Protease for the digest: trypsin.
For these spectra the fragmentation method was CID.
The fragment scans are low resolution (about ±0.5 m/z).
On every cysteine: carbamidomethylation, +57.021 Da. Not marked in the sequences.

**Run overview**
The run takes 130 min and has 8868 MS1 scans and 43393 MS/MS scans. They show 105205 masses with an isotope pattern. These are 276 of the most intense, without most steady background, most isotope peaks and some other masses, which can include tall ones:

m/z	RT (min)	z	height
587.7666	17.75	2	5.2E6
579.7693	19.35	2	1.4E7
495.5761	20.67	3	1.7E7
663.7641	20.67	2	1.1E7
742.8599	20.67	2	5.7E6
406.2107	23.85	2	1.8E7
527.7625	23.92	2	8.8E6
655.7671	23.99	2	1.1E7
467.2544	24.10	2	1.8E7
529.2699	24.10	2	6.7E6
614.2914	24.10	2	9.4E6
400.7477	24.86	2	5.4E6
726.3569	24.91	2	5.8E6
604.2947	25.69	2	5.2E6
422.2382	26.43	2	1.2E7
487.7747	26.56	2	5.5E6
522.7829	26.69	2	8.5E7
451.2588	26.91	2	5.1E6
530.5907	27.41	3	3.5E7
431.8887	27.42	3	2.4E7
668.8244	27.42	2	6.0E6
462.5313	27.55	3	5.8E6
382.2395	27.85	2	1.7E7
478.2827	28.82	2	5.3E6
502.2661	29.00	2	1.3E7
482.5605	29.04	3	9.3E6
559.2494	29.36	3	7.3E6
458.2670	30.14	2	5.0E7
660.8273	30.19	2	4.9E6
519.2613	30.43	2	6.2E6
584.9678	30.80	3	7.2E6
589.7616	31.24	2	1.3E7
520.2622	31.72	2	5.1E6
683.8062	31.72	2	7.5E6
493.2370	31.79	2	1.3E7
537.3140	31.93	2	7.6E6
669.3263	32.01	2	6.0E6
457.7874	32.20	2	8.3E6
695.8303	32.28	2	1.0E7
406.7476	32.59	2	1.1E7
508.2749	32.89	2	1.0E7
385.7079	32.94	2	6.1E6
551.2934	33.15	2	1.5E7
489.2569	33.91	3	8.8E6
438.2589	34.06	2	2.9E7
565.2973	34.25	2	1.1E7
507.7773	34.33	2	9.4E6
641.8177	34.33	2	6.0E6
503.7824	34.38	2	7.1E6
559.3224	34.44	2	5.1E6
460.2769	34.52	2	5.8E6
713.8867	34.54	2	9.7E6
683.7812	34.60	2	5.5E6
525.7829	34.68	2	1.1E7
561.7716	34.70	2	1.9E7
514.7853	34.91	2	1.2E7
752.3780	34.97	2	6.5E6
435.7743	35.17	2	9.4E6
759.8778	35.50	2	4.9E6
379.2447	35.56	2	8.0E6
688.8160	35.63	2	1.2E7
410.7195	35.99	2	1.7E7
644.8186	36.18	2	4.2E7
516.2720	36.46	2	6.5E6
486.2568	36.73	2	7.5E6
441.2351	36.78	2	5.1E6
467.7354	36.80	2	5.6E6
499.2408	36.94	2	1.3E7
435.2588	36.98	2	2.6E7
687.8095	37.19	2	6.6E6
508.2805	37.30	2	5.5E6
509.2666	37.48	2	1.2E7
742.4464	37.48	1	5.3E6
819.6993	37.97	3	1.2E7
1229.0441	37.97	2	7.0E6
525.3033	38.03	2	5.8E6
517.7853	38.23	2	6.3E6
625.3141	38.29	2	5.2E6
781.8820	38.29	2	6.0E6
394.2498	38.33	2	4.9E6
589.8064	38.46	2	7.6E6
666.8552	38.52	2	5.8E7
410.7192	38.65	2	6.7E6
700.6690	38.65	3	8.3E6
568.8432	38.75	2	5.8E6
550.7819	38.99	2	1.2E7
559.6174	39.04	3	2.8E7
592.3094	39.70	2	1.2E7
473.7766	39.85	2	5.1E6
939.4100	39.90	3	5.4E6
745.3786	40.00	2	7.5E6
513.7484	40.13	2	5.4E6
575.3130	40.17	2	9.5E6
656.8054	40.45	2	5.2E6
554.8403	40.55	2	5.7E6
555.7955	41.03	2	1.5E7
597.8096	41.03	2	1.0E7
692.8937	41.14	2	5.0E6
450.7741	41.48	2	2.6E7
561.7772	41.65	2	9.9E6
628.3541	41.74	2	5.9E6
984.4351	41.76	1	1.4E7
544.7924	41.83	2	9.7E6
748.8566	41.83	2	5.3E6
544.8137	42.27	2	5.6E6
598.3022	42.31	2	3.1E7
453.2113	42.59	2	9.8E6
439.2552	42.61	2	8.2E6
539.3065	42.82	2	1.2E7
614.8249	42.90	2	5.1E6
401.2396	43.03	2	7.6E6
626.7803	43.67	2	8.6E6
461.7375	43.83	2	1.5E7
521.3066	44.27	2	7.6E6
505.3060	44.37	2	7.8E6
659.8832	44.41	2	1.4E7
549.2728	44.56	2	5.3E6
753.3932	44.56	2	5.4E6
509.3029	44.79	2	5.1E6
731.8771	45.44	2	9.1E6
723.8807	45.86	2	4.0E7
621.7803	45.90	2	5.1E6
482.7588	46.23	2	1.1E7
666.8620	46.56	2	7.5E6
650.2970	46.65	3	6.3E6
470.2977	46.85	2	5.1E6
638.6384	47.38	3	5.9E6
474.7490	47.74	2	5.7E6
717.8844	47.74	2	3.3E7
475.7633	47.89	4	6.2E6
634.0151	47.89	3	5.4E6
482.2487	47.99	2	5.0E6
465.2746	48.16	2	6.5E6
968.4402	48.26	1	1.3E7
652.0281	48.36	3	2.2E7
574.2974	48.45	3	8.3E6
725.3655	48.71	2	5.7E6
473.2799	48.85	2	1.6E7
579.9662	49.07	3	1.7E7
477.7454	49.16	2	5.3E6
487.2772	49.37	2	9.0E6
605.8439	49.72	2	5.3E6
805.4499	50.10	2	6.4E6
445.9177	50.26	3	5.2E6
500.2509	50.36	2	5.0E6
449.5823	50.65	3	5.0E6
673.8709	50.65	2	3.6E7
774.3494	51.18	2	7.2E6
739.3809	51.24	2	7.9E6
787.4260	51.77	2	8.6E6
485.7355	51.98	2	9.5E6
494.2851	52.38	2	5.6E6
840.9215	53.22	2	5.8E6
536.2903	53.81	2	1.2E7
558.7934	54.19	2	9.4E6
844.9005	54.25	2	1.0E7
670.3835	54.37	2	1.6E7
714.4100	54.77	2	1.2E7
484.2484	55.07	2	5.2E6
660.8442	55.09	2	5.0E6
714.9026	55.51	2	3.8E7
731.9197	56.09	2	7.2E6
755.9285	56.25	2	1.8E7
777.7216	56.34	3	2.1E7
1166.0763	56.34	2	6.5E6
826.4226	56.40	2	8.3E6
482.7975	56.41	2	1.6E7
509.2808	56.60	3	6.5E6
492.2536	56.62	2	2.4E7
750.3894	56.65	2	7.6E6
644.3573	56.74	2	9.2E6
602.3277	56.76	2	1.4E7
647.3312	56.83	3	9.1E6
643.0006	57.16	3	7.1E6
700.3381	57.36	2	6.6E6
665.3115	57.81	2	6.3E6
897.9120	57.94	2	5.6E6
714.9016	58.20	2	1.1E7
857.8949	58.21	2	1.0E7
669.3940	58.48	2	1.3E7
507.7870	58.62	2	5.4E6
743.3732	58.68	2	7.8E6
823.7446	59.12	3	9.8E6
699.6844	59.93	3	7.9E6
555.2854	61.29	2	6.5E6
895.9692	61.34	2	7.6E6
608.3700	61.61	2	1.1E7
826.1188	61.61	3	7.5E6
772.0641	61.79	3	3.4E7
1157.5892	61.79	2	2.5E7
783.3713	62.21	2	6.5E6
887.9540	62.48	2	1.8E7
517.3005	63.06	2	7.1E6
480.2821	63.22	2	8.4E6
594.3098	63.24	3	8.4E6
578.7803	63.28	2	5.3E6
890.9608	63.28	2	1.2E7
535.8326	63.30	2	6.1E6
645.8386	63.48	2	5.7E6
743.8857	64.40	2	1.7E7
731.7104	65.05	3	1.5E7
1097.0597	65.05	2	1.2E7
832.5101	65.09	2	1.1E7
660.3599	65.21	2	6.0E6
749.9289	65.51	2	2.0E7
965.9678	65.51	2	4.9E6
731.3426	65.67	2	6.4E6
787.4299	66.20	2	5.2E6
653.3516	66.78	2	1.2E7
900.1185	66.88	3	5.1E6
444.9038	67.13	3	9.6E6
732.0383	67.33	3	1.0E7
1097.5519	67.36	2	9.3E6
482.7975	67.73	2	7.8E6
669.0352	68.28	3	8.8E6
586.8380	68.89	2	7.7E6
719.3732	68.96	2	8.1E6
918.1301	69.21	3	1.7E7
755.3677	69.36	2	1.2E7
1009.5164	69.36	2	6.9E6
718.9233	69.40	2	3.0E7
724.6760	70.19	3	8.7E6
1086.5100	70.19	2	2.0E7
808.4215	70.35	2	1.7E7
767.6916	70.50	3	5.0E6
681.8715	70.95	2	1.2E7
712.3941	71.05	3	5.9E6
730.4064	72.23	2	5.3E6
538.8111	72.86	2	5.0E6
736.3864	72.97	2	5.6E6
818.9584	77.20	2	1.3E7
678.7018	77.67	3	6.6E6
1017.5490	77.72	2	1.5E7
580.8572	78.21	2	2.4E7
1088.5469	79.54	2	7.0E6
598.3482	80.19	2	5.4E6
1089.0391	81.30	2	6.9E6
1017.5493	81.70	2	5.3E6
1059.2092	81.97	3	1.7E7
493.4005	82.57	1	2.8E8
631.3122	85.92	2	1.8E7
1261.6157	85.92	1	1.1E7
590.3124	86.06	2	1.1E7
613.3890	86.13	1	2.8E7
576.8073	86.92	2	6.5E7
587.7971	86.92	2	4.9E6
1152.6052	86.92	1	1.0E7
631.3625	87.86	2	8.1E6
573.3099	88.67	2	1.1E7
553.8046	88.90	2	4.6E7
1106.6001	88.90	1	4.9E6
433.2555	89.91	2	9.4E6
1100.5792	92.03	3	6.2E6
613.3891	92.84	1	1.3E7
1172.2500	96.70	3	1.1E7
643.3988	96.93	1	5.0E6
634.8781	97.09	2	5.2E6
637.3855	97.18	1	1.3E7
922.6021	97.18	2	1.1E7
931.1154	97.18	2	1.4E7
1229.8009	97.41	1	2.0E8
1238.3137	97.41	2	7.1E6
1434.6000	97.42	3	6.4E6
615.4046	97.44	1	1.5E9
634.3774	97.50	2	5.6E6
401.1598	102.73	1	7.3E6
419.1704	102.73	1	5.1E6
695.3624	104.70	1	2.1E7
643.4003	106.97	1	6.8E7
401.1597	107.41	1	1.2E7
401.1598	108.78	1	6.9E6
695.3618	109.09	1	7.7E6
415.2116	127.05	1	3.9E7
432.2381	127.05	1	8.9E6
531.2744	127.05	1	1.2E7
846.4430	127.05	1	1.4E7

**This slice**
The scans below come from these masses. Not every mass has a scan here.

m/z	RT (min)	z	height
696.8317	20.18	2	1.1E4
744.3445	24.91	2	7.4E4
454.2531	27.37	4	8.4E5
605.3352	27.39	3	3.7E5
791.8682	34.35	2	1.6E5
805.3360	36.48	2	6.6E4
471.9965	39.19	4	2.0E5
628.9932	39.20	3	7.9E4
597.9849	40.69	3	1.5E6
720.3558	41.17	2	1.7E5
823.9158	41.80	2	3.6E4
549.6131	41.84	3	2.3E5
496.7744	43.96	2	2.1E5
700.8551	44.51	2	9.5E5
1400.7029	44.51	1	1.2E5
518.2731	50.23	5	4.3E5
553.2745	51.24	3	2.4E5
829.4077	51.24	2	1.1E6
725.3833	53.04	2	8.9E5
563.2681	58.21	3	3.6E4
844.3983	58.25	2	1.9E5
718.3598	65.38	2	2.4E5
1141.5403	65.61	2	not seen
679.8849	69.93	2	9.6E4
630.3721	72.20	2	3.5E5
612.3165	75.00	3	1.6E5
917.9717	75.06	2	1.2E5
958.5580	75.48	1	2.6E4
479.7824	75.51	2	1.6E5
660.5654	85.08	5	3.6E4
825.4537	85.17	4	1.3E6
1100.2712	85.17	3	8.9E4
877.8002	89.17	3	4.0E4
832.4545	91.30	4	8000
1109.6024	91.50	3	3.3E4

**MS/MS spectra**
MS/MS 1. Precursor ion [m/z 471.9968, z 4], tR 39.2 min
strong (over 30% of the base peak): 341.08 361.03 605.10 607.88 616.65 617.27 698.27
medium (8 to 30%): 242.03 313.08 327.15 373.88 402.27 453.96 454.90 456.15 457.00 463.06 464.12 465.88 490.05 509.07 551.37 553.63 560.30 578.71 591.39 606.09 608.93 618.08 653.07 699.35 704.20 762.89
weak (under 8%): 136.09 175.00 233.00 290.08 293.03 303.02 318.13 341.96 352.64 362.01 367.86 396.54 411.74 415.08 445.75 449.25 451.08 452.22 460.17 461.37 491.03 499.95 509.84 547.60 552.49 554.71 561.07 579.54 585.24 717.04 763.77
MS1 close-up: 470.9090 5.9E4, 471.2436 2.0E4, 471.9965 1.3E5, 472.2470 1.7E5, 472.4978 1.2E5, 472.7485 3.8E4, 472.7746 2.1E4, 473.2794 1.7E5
Explained peaks: 175.00 y1 +R; 290.08 y2 +D; 361.03 y3 +A; 490.05 y4 +E; 653.07 y5 +Y; 327.15 y5^2; 553.63 y14^3; 591.39 y15^3 +L; 560.30 b10^2; 616.65 b11^2 +I; 698.27 b12^2 +Y; 762.89 b13^2 +E; 551.37 b10-H2O^2; 607.88 b11-H2O^2; 373.88 b3 or b10^3; 136.09 imm(Y); 362.01 y3+i; 491.03 y4+i
Match: ILM[Oxidation]HGTLHVTIYEADR
Confidence: 99%

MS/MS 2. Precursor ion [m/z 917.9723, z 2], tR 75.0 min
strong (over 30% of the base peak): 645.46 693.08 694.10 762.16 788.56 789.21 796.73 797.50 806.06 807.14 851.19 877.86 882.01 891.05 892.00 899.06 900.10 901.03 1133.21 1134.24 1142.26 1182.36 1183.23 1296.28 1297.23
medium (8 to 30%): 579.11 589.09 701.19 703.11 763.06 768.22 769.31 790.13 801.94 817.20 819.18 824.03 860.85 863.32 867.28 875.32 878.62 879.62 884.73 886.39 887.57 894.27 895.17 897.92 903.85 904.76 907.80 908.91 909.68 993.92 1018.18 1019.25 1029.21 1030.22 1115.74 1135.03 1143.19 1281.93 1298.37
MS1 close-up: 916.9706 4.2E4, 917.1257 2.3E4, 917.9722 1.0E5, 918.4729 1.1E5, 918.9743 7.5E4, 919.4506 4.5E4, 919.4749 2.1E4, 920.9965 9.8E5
Explained peaks: 579.11 y4; 693.08 y5 +N; 806.06 y6 +I; 1018.18 y8 +VL; 1133.21 y9 +D; 1296.28 y10 +Y; 768.22 y13^2 +PAA; 796.73 y14^2 +G; 817.20 b8; 1029.21 b10 +VL; 1142.26 b11 +I; 908.91 parent-H2O^2; 694.10 y5+i; 807.14 y6+i; 1019.25 y8+i; 1030.22 b10+i; 1134.24 y9+i; 1143.19 b11+i
Match: IEGPAAYDVLINFEQR
Confidence: 99%

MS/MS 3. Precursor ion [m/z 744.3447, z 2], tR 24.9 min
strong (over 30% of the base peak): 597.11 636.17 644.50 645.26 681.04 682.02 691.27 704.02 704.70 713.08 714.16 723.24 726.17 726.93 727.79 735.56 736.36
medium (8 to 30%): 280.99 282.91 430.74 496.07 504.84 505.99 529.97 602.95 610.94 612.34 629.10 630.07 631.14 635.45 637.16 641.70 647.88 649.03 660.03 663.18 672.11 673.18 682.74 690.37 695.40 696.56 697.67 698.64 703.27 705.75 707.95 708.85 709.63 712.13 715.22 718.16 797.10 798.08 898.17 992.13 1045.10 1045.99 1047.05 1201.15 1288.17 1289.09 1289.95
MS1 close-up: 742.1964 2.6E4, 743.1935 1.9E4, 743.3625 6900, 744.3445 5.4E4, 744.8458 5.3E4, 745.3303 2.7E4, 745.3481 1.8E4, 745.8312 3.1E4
Explained peaks: 496.07 y4; 597.11 y5 +T; 726.17 y6 +E; 797.10 y7 +A; 898.17 y8 +T; 1045.10 y9 +M[Oxidation]; 1201.15 y11 +GV; 1288.17 y12 +S; 644.50 y12^2; 691.27 b7; 992.13 b10 +AET; 735.56 parent-H2O^2; 798.08 y7+i; 1045.99 y9+i; 1289.09 y12+i
Match: AQSGVM[Oxidation]TAETGTYR
Confidence: 99%

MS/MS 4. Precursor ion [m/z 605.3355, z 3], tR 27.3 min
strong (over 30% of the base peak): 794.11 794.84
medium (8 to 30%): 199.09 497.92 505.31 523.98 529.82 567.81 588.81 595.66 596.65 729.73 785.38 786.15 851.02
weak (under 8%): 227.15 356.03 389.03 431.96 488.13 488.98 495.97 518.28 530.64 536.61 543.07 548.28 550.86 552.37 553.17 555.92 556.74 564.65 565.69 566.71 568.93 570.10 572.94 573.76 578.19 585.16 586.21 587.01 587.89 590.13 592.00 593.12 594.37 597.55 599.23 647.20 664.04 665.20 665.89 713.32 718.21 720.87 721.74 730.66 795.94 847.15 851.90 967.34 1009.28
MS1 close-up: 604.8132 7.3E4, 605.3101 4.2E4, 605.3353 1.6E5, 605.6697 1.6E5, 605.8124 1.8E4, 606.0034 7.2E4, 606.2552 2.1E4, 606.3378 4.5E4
Explained peaks: 729.73 y12^2; 794.84 y13^2 +E; 851.02 y14^2 +I; 567.81 y14^3; 227.15 b2 +II; 664.04 b11^2; 785.38 y13-H2O^2; 199.09 a2
Match: IIEEEKPKEETVITR
Confidence: 99%

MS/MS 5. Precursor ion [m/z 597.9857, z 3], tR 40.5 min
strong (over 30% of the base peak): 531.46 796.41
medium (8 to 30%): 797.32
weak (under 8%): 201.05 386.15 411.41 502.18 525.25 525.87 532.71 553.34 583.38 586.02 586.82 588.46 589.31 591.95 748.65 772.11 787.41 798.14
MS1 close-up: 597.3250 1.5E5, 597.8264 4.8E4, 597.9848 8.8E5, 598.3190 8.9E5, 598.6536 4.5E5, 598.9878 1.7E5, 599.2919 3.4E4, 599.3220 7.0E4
Explained peaks: 386.15 y8^2; 796.41 y16^2; 531.46 y16^3; 201.05 b2 +VT; 591.95 parent-H2O^3
Match: VTPPGLHAFTPATSPGNK
Confidence: 60%

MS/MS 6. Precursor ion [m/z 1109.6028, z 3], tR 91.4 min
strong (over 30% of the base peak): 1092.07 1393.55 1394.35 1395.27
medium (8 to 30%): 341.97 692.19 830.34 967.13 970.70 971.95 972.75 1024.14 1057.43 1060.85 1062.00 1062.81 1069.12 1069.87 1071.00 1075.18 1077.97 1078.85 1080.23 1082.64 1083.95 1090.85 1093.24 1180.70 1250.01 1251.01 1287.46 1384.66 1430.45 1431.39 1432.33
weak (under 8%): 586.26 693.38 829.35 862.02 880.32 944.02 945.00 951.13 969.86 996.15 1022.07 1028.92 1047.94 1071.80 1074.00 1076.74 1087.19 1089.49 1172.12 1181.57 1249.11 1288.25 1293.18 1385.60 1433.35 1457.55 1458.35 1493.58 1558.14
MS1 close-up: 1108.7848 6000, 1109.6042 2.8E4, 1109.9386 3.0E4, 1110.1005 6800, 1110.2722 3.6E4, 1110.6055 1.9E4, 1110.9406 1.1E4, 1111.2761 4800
Explained peaks: 829.35 y8; 1057.43 y10 +ID; 1430.45 y13 +PEF; 944.02 y18^2; 972.75 y19^2 +G; 1022.07 y20^2 +V; 1078.85 y21^2 +L; 1180.70 y23^2 +GF; 1287.46 y25^2 +VD; 1393.55 y27^2 +PD; 1457.55 y28^2 +K; 341.97 b3 +[Formyl]-ELA; 967.13 b9; 1024.14 b10 +G; 692.19 b13^2 +FLV; 1062.00 b21^2; 1250.01 b24^2 +FID; 1060.85 b31^3; 1384.66 y27-H2O^2; 1069.87 y21-NH3^2 or y21-H2O^2; 1431.39 y13+i
Match: [Formyl]-ELAAKPDVDGFLVGGASLKPEFIDIINAATVK
Confidence: 80%

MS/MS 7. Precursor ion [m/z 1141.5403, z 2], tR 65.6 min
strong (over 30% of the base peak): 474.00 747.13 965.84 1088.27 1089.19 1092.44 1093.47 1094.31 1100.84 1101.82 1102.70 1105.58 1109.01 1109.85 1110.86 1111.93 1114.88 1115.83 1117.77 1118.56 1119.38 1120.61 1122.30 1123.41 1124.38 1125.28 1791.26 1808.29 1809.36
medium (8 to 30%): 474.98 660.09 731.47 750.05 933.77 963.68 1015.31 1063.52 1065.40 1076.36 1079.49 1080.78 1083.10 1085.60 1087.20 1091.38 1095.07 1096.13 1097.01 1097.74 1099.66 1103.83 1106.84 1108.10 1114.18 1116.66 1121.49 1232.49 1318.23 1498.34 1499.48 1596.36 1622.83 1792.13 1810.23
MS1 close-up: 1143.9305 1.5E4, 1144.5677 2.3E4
Explained peaks: 474.00 y4; 747.13 y7 +SSV; 1118.56 y11; 1622.83 b16; 660.09 y13^2 or y6; 474.98 y4+i; 1119.38 y11+i
Match: SVDASLIYDAESGNLSSVPDSR
Confidence: 40%

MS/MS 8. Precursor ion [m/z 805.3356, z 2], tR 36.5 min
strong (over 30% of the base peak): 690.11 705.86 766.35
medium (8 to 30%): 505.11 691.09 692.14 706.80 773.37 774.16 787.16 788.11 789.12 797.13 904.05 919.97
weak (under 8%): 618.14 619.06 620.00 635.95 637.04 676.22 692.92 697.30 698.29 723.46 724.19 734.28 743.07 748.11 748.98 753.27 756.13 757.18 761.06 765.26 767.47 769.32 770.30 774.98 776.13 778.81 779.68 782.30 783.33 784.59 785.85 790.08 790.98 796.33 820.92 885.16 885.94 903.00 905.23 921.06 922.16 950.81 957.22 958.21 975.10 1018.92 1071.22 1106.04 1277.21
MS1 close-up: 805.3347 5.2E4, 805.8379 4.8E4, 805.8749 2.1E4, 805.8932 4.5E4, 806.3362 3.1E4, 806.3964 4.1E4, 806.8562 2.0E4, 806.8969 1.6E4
Explained peaks: 690.11 y6; 904.05 y8 +DV; 705.86 b5; 820.92 b6 +D; 919.97 b7 +V; 903.00 b7-NH3; 797.13 parent-NH3^2; 691.09 y6+i; 706.80 b5+i; 905.23 y8+i; 921.06 b7+i
Match: WM[Oxidation]EENDVPGM[Oxidation]VDR
Confidence: 90%

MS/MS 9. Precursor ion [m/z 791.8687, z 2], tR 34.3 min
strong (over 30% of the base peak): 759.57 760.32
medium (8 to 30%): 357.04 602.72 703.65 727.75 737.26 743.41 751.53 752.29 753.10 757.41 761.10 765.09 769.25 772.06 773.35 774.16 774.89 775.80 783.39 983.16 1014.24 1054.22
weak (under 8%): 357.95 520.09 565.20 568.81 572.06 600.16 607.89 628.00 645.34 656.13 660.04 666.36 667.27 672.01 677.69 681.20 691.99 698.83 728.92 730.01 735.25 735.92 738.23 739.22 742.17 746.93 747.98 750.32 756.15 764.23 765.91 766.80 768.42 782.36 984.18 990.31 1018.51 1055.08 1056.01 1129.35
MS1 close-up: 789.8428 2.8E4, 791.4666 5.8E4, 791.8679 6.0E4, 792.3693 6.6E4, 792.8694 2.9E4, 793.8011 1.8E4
Explained peaks: 565.20 y5; 983.16 y9; 1054.22 y10 +A; 600.16 b6; 772.06 b8 +GD; 572.06 a6; 984.18 y9+i; 1055.08 y10+i
Match: LPSACAGDM[Oxidation]VM[Oxidation]ATVK
Confidence: 90%

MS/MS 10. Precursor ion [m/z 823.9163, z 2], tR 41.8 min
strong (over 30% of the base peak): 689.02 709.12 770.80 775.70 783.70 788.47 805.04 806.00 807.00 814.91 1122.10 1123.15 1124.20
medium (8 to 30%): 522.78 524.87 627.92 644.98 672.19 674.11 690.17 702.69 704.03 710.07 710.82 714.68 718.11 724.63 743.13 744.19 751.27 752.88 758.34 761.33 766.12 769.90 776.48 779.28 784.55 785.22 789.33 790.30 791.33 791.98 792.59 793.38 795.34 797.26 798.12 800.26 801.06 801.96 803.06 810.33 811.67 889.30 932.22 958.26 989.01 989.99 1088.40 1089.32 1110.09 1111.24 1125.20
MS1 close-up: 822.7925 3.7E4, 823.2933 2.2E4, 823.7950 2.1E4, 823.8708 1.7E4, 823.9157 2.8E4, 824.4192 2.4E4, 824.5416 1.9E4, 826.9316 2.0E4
Explained peaks: 1088.40 y10; 814.91 parent-H2O^2; 1089.32 y10+i
Match: LCGIDVGKDPTALCK
Confidence: 90%

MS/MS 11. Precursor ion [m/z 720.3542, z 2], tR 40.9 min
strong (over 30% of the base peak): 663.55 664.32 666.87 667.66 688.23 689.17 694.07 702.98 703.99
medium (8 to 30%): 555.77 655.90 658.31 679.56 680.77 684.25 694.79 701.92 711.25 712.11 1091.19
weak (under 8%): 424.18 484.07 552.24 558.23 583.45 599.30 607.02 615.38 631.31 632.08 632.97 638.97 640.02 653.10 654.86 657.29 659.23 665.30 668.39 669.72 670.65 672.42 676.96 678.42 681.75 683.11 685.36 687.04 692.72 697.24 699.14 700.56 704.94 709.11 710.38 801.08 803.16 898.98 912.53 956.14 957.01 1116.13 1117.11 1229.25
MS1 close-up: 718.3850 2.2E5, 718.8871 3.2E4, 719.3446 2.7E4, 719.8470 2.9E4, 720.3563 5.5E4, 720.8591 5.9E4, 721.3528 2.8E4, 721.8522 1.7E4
Explained peaks: 424.18 y3 +YNK; 552.24 y4 +Q; 688.23 b6; 711.25 parent-H2O^2; 689.17 b6+i
Match: IPLCGM[Oxidation]ISQYNK
Confidence: 99%

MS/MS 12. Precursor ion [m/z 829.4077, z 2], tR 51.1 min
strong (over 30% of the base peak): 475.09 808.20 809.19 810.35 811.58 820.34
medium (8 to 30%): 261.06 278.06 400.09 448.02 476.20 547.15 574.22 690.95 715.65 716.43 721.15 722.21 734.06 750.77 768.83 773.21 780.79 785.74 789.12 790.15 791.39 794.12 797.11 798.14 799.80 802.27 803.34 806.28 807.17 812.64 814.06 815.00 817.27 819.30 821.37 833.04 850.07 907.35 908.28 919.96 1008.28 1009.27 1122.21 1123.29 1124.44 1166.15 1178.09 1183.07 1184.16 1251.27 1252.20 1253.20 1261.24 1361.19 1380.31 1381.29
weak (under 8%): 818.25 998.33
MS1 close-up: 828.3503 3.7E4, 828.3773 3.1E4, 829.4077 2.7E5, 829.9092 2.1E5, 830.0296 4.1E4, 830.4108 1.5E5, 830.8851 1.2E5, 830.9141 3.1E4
Explained peaks: 261.06 y2 +NK; 475.09 y4 +TL; 574.22 y5 +V; 721.15 y6 +F; 808.20 y7 +S; 907.35 y8 +V; 1008.28 y9 +T; 1122.21 y10 +N; 1251.27 y11 +E; 278.06 b2 +YN; 850.07 b7; 734.06 b6-NH3; 833.04 b7-NH3; 1380.31 y12 or b12-NH3; 820.34 parent-H2O^2; 476.20 y4+i; 809.19 y7+i; 1123.29 y10+i
Match: YNEENTVSFVTLNK
Confidence: 99%

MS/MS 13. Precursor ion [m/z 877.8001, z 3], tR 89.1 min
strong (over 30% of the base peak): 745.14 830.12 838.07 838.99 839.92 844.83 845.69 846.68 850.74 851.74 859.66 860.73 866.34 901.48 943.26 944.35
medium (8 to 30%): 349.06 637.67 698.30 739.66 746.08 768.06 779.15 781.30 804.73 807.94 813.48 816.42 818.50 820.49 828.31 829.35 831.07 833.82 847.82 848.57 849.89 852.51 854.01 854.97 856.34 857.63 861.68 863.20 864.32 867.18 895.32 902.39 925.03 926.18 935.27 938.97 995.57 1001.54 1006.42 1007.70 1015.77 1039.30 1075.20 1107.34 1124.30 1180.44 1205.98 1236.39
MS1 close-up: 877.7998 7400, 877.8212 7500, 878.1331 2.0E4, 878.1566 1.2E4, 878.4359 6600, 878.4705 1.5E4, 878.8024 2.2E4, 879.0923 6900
Explained peaks: 349.06 y3 +TTK; 745.14 y7; 1075.20 y10 +GSW; 739.66 y13^2 +QQF; 844.83 y15^2 +PL; 901.48 y16^2 +L; 1180.44 y21^2; 830.12 b8; 943.26 b9 +L; 850.74 b16^2; 746.08 y7+i; 831.07 b8+i; 944.35 b9+i
Match: ASLPSFQVLPLQQFGSWGPEITTK
Confidence: 80%

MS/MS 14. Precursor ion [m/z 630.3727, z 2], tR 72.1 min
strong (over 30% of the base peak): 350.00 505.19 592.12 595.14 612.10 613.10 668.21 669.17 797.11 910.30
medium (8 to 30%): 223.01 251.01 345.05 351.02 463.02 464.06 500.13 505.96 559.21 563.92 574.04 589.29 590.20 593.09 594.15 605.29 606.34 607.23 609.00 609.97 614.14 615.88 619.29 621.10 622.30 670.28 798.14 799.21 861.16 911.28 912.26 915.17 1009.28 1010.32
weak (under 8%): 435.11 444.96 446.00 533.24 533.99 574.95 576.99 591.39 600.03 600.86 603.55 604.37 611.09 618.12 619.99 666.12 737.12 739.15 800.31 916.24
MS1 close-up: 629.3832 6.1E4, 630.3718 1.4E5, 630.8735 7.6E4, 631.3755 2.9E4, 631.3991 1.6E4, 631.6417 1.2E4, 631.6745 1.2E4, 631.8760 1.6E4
Explained peaks: 345.05 y3 +GLR; 668.21 y6 +PLL; 797.11 y7 +E; 910.30 y8 +L; 505.19 y9^2 +V; 251.01 b2 +SY; 350.00 b3 +V; 463.02 b4 +L; 592.12 b5 +E; 915.17 b8 +PLL; 444.96 b4-H2O; 446.00 b4-NH3; 574.04 b5-H2O; 435.11 a4; 621.10 parent-H2O^2; 351.02 b3+i; 574.95 b5-H2O+i; 593.09 b5+i; 669.17 y6+i; 798.14 y7+i; 911.28 y8+i; 916.24 b8+i
Match: SYVLEPLLGLR
Confidence: 99%

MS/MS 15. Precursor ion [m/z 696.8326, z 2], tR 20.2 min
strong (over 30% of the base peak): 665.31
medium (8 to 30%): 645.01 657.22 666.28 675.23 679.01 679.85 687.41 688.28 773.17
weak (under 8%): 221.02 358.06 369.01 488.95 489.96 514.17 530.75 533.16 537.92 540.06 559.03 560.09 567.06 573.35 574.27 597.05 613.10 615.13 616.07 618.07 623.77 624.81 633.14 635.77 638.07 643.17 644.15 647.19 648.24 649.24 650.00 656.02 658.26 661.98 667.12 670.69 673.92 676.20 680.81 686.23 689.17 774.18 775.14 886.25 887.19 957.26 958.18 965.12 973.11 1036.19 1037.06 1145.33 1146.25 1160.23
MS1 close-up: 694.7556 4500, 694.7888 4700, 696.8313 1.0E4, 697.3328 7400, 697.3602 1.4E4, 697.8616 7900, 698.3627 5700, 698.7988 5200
Explained peaks: none
Match: TGAAQEAM[Oxidation]QNTVR
Confidence: 55%
Could also be: EVEDTEAKEDVK via the M+1 peak [15%]

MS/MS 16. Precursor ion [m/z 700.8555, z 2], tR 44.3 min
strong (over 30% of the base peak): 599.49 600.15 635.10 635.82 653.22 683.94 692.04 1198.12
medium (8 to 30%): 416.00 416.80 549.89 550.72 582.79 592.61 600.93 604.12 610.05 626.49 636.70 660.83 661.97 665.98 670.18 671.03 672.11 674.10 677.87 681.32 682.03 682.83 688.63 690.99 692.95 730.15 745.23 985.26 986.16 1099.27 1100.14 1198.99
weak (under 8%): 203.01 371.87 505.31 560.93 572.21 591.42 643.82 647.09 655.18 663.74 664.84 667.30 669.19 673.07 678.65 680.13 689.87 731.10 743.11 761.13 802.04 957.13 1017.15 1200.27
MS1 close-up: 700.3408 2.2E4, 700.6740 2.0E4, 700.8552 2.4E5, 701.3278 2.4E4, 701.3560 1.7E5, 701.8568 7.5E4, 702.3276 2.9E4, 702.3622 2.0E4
Explained peaks: 203.01 y2 +AL; 730.15 y8; 985.26 y11 +PSA; 416.00 b4; 600.15 b6 +PS; 957.13 b10; 1099.27 b12 +AA; 655.18 y7-H2O; 653.22 b7-H2O; 692.04 parent-H2O^2; 986.16 y11+i
Match: TANEPSAGTQAAVAL
Confidence: 99%

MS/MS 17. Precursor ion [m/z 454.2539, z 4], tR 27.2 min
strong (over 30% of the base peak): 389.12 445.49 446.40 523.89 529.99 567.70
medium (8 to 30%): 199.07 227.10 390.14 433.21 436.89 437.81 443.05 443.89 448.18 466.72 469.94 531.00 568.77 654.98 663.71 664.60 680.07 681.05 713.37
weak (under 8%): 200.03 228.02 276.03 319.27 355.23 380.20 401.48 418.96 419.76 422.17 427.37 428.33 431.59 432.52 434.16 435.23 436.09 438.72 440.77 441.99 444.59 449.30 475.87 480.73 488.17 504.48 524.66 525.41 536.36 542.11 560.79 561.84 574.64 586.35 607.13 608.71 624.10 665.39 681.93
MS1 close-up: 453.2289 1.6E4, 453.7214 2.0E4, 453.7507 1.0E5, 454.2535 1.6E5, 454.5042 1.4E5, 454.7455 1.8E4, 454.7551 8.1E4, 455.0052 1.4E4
Same neutral mass as scan 4, at another charge and at about the same time. Shared peaks include that scan's b2, b11^2 and y14^3.
Explained peaks: 389.12 y3 +ITR; 529.99 y13^3; 567.70 y14^3 +I; 227.10 b2 +II; 663.71 b11^2; 443.05 b11^3; 713.37 b12^2 +V; 654.98 b11-H2O^2; 199.07 a2; 390.14 y3+i
Match: IIEEEKPKEETVITR
Confidence: 90%

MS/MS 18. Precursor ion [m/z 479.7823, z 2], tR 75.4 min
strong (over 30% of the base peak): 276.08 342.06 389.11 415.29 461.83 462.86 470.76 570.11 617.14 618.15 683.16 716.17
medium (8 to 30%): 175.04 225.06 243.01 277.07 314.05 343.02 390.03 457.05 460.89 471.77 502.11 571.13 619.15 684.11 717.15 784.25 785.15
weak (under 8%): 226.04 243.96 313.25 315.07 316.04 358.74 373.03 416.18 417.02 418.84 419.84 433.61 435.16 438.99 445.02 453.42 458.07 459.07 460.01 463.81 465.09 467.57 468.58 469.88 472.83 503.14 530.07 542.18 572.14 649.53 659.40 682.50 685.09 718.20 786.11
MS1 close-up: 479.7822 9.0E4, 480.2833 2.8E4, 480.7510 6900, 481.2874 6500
Explained peaks: 175.04 y1 +R; 276.08 y2 +T; 389.11 y3 +I; 502.11 y4 +I; 617.14 y5 +D; 716.17 y6 +V; 415.29 y7^2 +L; 243.01 b2 +[Acetyl]-SL; 342.06 b3 +V; 457.05 b4 +D; 570.11 b5 +I; 683.16 b6 +I; 784.25 b7 +T; 225.06 b2-H2O; 438.99 b4-H2O; 314.05 a3; 542.18 a5; 470.76 parent-H2O^2; 390.03 y3+i; 503.14 y4+i; 571.13 b5+i; 618.15 y5+i; 684.11 b6+i; 717.15 y6+i; 785.15 b7+i
Match: [Acetyl]-SLVDIITR
Confidence: 99%

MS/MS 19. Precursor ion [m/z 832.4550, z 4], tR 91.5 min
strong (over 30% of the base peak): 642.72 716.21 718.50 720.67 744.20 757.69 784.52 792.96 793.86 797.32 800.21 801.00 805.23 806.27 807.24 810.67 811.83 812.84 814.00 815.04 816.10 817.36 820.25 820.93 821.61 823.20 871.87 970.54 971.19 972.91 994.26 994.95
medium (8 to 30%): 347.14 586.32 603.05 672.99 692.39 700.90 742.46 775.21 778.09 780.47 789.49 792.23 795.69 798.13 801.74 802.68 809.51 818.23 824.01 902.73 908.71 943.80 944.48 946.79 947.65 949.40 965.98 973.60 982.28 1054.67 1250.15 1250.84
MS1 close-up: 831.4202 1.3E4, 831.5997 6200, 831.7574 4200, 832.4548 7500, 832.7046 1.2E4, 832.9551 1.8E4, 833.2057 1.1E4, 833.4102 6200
Explained peaks: none
Match: no confident match

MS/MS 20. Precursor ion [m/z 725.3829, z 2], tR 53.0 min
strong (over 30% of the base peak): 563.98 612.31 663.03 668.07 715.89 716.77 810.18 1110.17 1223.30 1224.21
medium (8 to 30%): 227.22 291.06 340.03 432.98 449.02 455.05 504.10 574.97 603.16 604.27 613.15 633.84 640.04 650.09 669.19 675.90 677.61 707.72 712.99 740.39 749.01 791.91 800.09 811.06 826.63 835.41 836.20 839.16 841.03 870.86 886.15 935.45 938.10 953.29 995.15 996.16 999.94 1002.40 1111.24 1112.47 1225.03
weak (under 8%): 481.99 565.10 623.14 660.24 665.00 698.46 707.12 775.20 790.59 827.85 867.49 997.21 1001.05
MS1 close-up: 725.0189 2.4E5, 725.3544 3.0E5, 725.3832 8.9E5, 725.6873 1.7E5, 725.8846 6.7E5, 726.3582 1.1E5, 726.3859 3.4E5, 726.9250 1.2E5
Explained peaks: 449.02 y5; 563.98 y6 +D; 663.03 y7 +V; 810.18 y8 +F; 938.10 y9 +Q; 995.15 y10 +G; 1110.17 y11 +D; 1223.30 y12 +I; 612.31 y12^2; 340.03 b3 +LLI; 455.05 b4 +D; 640.04 b6 +GQ; 886.15 b8 +FV; 623.14 b6-NH3; 715.89 parent-H2O^2; 565.10 y6+i; 811.06 y8+i; 1111.24 y11+i
Match: LLIDGQFVDSASGK
Confidence: 99%

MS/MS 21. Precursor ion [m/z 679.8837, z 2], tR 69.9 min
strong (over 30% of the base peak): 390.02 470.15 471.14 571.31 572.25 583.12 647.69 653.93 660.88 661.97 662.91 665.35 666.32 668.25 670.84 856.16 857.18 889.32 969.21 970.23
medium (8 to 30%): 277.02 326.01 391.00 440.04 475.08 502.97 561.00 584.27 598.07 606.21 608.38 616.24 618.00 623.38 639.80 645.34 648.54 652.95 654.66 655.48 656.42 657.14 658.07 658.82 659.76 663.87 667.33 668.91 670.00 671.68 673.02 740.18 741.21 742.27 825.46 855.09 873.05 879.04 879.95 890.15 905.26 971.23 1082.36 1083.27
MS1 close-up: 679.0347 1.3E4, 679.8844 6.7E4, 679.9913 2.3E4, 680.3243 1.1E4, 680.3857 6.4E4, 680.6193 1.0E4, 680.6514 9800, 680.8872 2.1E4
Explained peaks: 470.15 y4; 583.12 y5 +L; 741.21 y7 +SA; 856.16 y8 +D; 969.21 y9 +I; 1082.36 y10 +L; 606.21 y11^2 +E; 277.02 b2 +M[Oxidation]E; 390.02 b3 +L; 502.97 b4 +I; 618.00 b5 +D; 889.32 b8 +SAL; 475.08 a4; 670.84 parent-H2O^2; 391.00 b3+i; 471.14 y4+i; 584.27 y5+i; 857.18 y8+i; 890.15 b8+i; 970.23 y9+i
Match: M[Oxidation]ELIDSALPLLK
Confidence: 99%

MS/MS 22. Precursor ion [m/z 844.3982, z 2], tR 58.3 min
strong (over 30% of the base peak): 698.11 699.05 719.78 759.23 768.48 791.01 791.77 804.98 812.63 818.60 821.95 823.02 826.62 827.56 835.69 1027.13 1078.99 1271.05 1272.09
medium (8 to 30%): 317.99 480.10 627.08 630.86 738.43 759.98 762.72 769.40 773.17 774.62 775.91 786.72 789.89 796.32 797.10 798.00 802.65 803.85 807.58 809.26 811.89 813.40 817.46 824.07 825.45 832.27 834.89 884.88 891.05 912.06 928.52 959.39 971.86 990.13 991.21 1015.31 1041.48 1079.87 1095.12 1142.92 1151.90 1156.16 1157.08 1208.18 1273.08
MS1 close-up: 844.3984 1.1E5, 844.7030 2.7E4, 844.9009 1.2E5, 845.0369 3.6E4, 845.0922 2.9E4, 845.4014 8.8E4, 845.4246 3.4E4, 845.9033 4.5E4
Explained peaks: 480.10 y4; 627.08 y5 +M[Oxidation]; 698.11 y6 +A; 797.10 y7 +V; 912.06 y8 +D; 1027.13 y9 +D; 1156.16 y10 +E; 1271.05 y11 +D; 759.23 y13^2 +FV; 317.99 b3 +VAF; 775.91 b7; 891.05 b8 +D; 990.13 b9 +V; 1208.18 b11 +AM[Oxidation]
Match: VAFVDEDDVAM[Oxidation]YAVK
Confidence: 99%

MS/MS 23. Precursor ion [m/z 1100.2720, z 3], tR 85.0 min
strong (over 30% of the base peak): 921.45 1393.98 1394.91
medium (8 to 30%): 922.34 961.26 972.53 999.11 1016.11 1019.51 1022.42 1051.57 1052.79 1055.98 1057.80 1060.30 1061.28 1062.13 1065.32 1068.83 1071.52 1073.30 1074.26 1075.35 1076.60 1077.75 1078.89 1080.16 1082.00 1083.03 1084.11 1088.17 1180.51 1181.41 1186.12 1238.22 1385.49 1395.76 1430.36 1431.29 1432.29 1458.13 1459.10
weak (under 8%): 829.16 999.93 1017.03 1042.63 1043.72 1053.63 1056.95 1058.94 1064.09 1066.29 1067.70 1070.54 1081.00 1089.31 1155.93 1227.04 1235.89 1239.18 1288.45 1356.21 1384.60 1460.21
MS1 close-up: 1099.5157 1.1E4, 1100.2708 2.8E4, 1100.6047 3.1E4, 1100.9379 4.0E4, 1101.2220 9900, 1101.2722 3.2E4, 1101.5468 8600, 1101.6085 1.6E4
Explained peaks: 1057.80 y10; 1022.42 y20^2; 1238.22 y24^2; 1393.98 y27^2 +PDV; 1458.13 y28^2 +K; 1235.89 b24^2; 921.45 b9-H2O; 972.53 y19^2 or y28^3; 922.34 b9-H2O+i; 1058.94 y10+i
Match: ELAAKPDVDGFLVGGASLKPEFIDIINAATVK
Confidence: 90%

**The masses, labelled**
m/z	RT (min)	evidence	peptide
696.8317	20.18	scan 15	TGAAQEAM[Oxidation]QNTVR (uncertain)
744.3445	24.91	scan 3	AQSGVM[Oxidation]TAETGTYR
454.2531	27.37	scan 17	IIEEEKPKEETVITR
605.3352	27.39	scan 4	IIEEEKPKEETVITR
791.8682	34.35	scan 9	LPSACAGDM[Oxidation]VM[Oxidation]ATVK
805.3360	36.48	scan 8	WM[Oxidation]EENDVPGM[Oxidation]VDR
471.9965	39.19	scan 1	ILM[Oxidation]HGTLHVTIYEADR
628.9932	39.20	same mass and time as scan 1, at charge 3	ILM[Oxidation]HGTLHVTIYEADR
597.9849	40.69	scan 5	VTPPGLHAFTPATSPGNK (uncertain)
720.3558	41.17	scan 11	IPLCGM[Oxidation]ISQYNK
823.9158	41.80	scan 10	LCGIDVGKDPTALCK
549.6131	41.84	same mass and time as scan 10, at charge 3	LCGIDVGKDPTALCK
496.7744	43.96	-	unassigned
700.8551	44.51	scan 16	TANEPSAGTQAAVAL
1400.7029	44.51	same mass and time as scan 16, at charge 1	TANEPSAGTQAAVAL
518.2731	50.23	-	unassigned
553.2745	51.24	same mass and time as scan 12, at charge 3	YNEENTVSFVTLNK
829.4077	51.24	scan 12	YNEENTVSFVTLNK
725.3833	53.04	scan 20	LLIDGQFVDSASGK
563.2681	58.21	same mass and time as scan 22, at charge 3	VAFVDEDDVAM[Oxidation]YAVK
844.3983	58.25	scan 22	VAFVDEDDVAM[Oxidation]YAVK
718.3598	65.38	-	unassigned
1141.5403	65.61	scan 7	SVDASLIYDAESGNLSSVPDSR (only a guess)
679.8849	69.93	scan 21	M[Oxidation]ELIDSALPLLK
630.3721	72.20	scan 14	SYVLEPLLGLR
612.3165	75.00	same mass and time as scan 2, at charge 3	IEGPAAYDVLINFEQR
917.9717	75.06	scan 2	IEGPAAYDVLINFEQR
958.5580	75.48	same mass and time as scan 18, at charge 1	[Acetyl]-SLVDIITR
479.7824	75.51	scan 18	[Acetyl]-SLVDIITR
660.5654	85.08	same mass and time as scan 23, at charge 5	ELAAKPDVDGFLVGGASLKPEFIDIINAATVK
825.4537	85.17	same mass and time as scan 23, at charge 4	ELAAKPDVDGFLVGGASLKPEFIDIINAATVK
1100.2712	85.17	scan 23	ELAAKPDVDGFLVGGASLKPEFIDIINAATVK
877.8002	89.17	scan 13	ASLPSFQVLPLQQFGSWGPEITTK (uncertain)
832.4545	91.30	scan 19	unassigned
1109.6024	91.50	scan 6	[Formyl]-ELAAKPDVDGFLVGGASLKPEFIDIINAATVK (uncertain)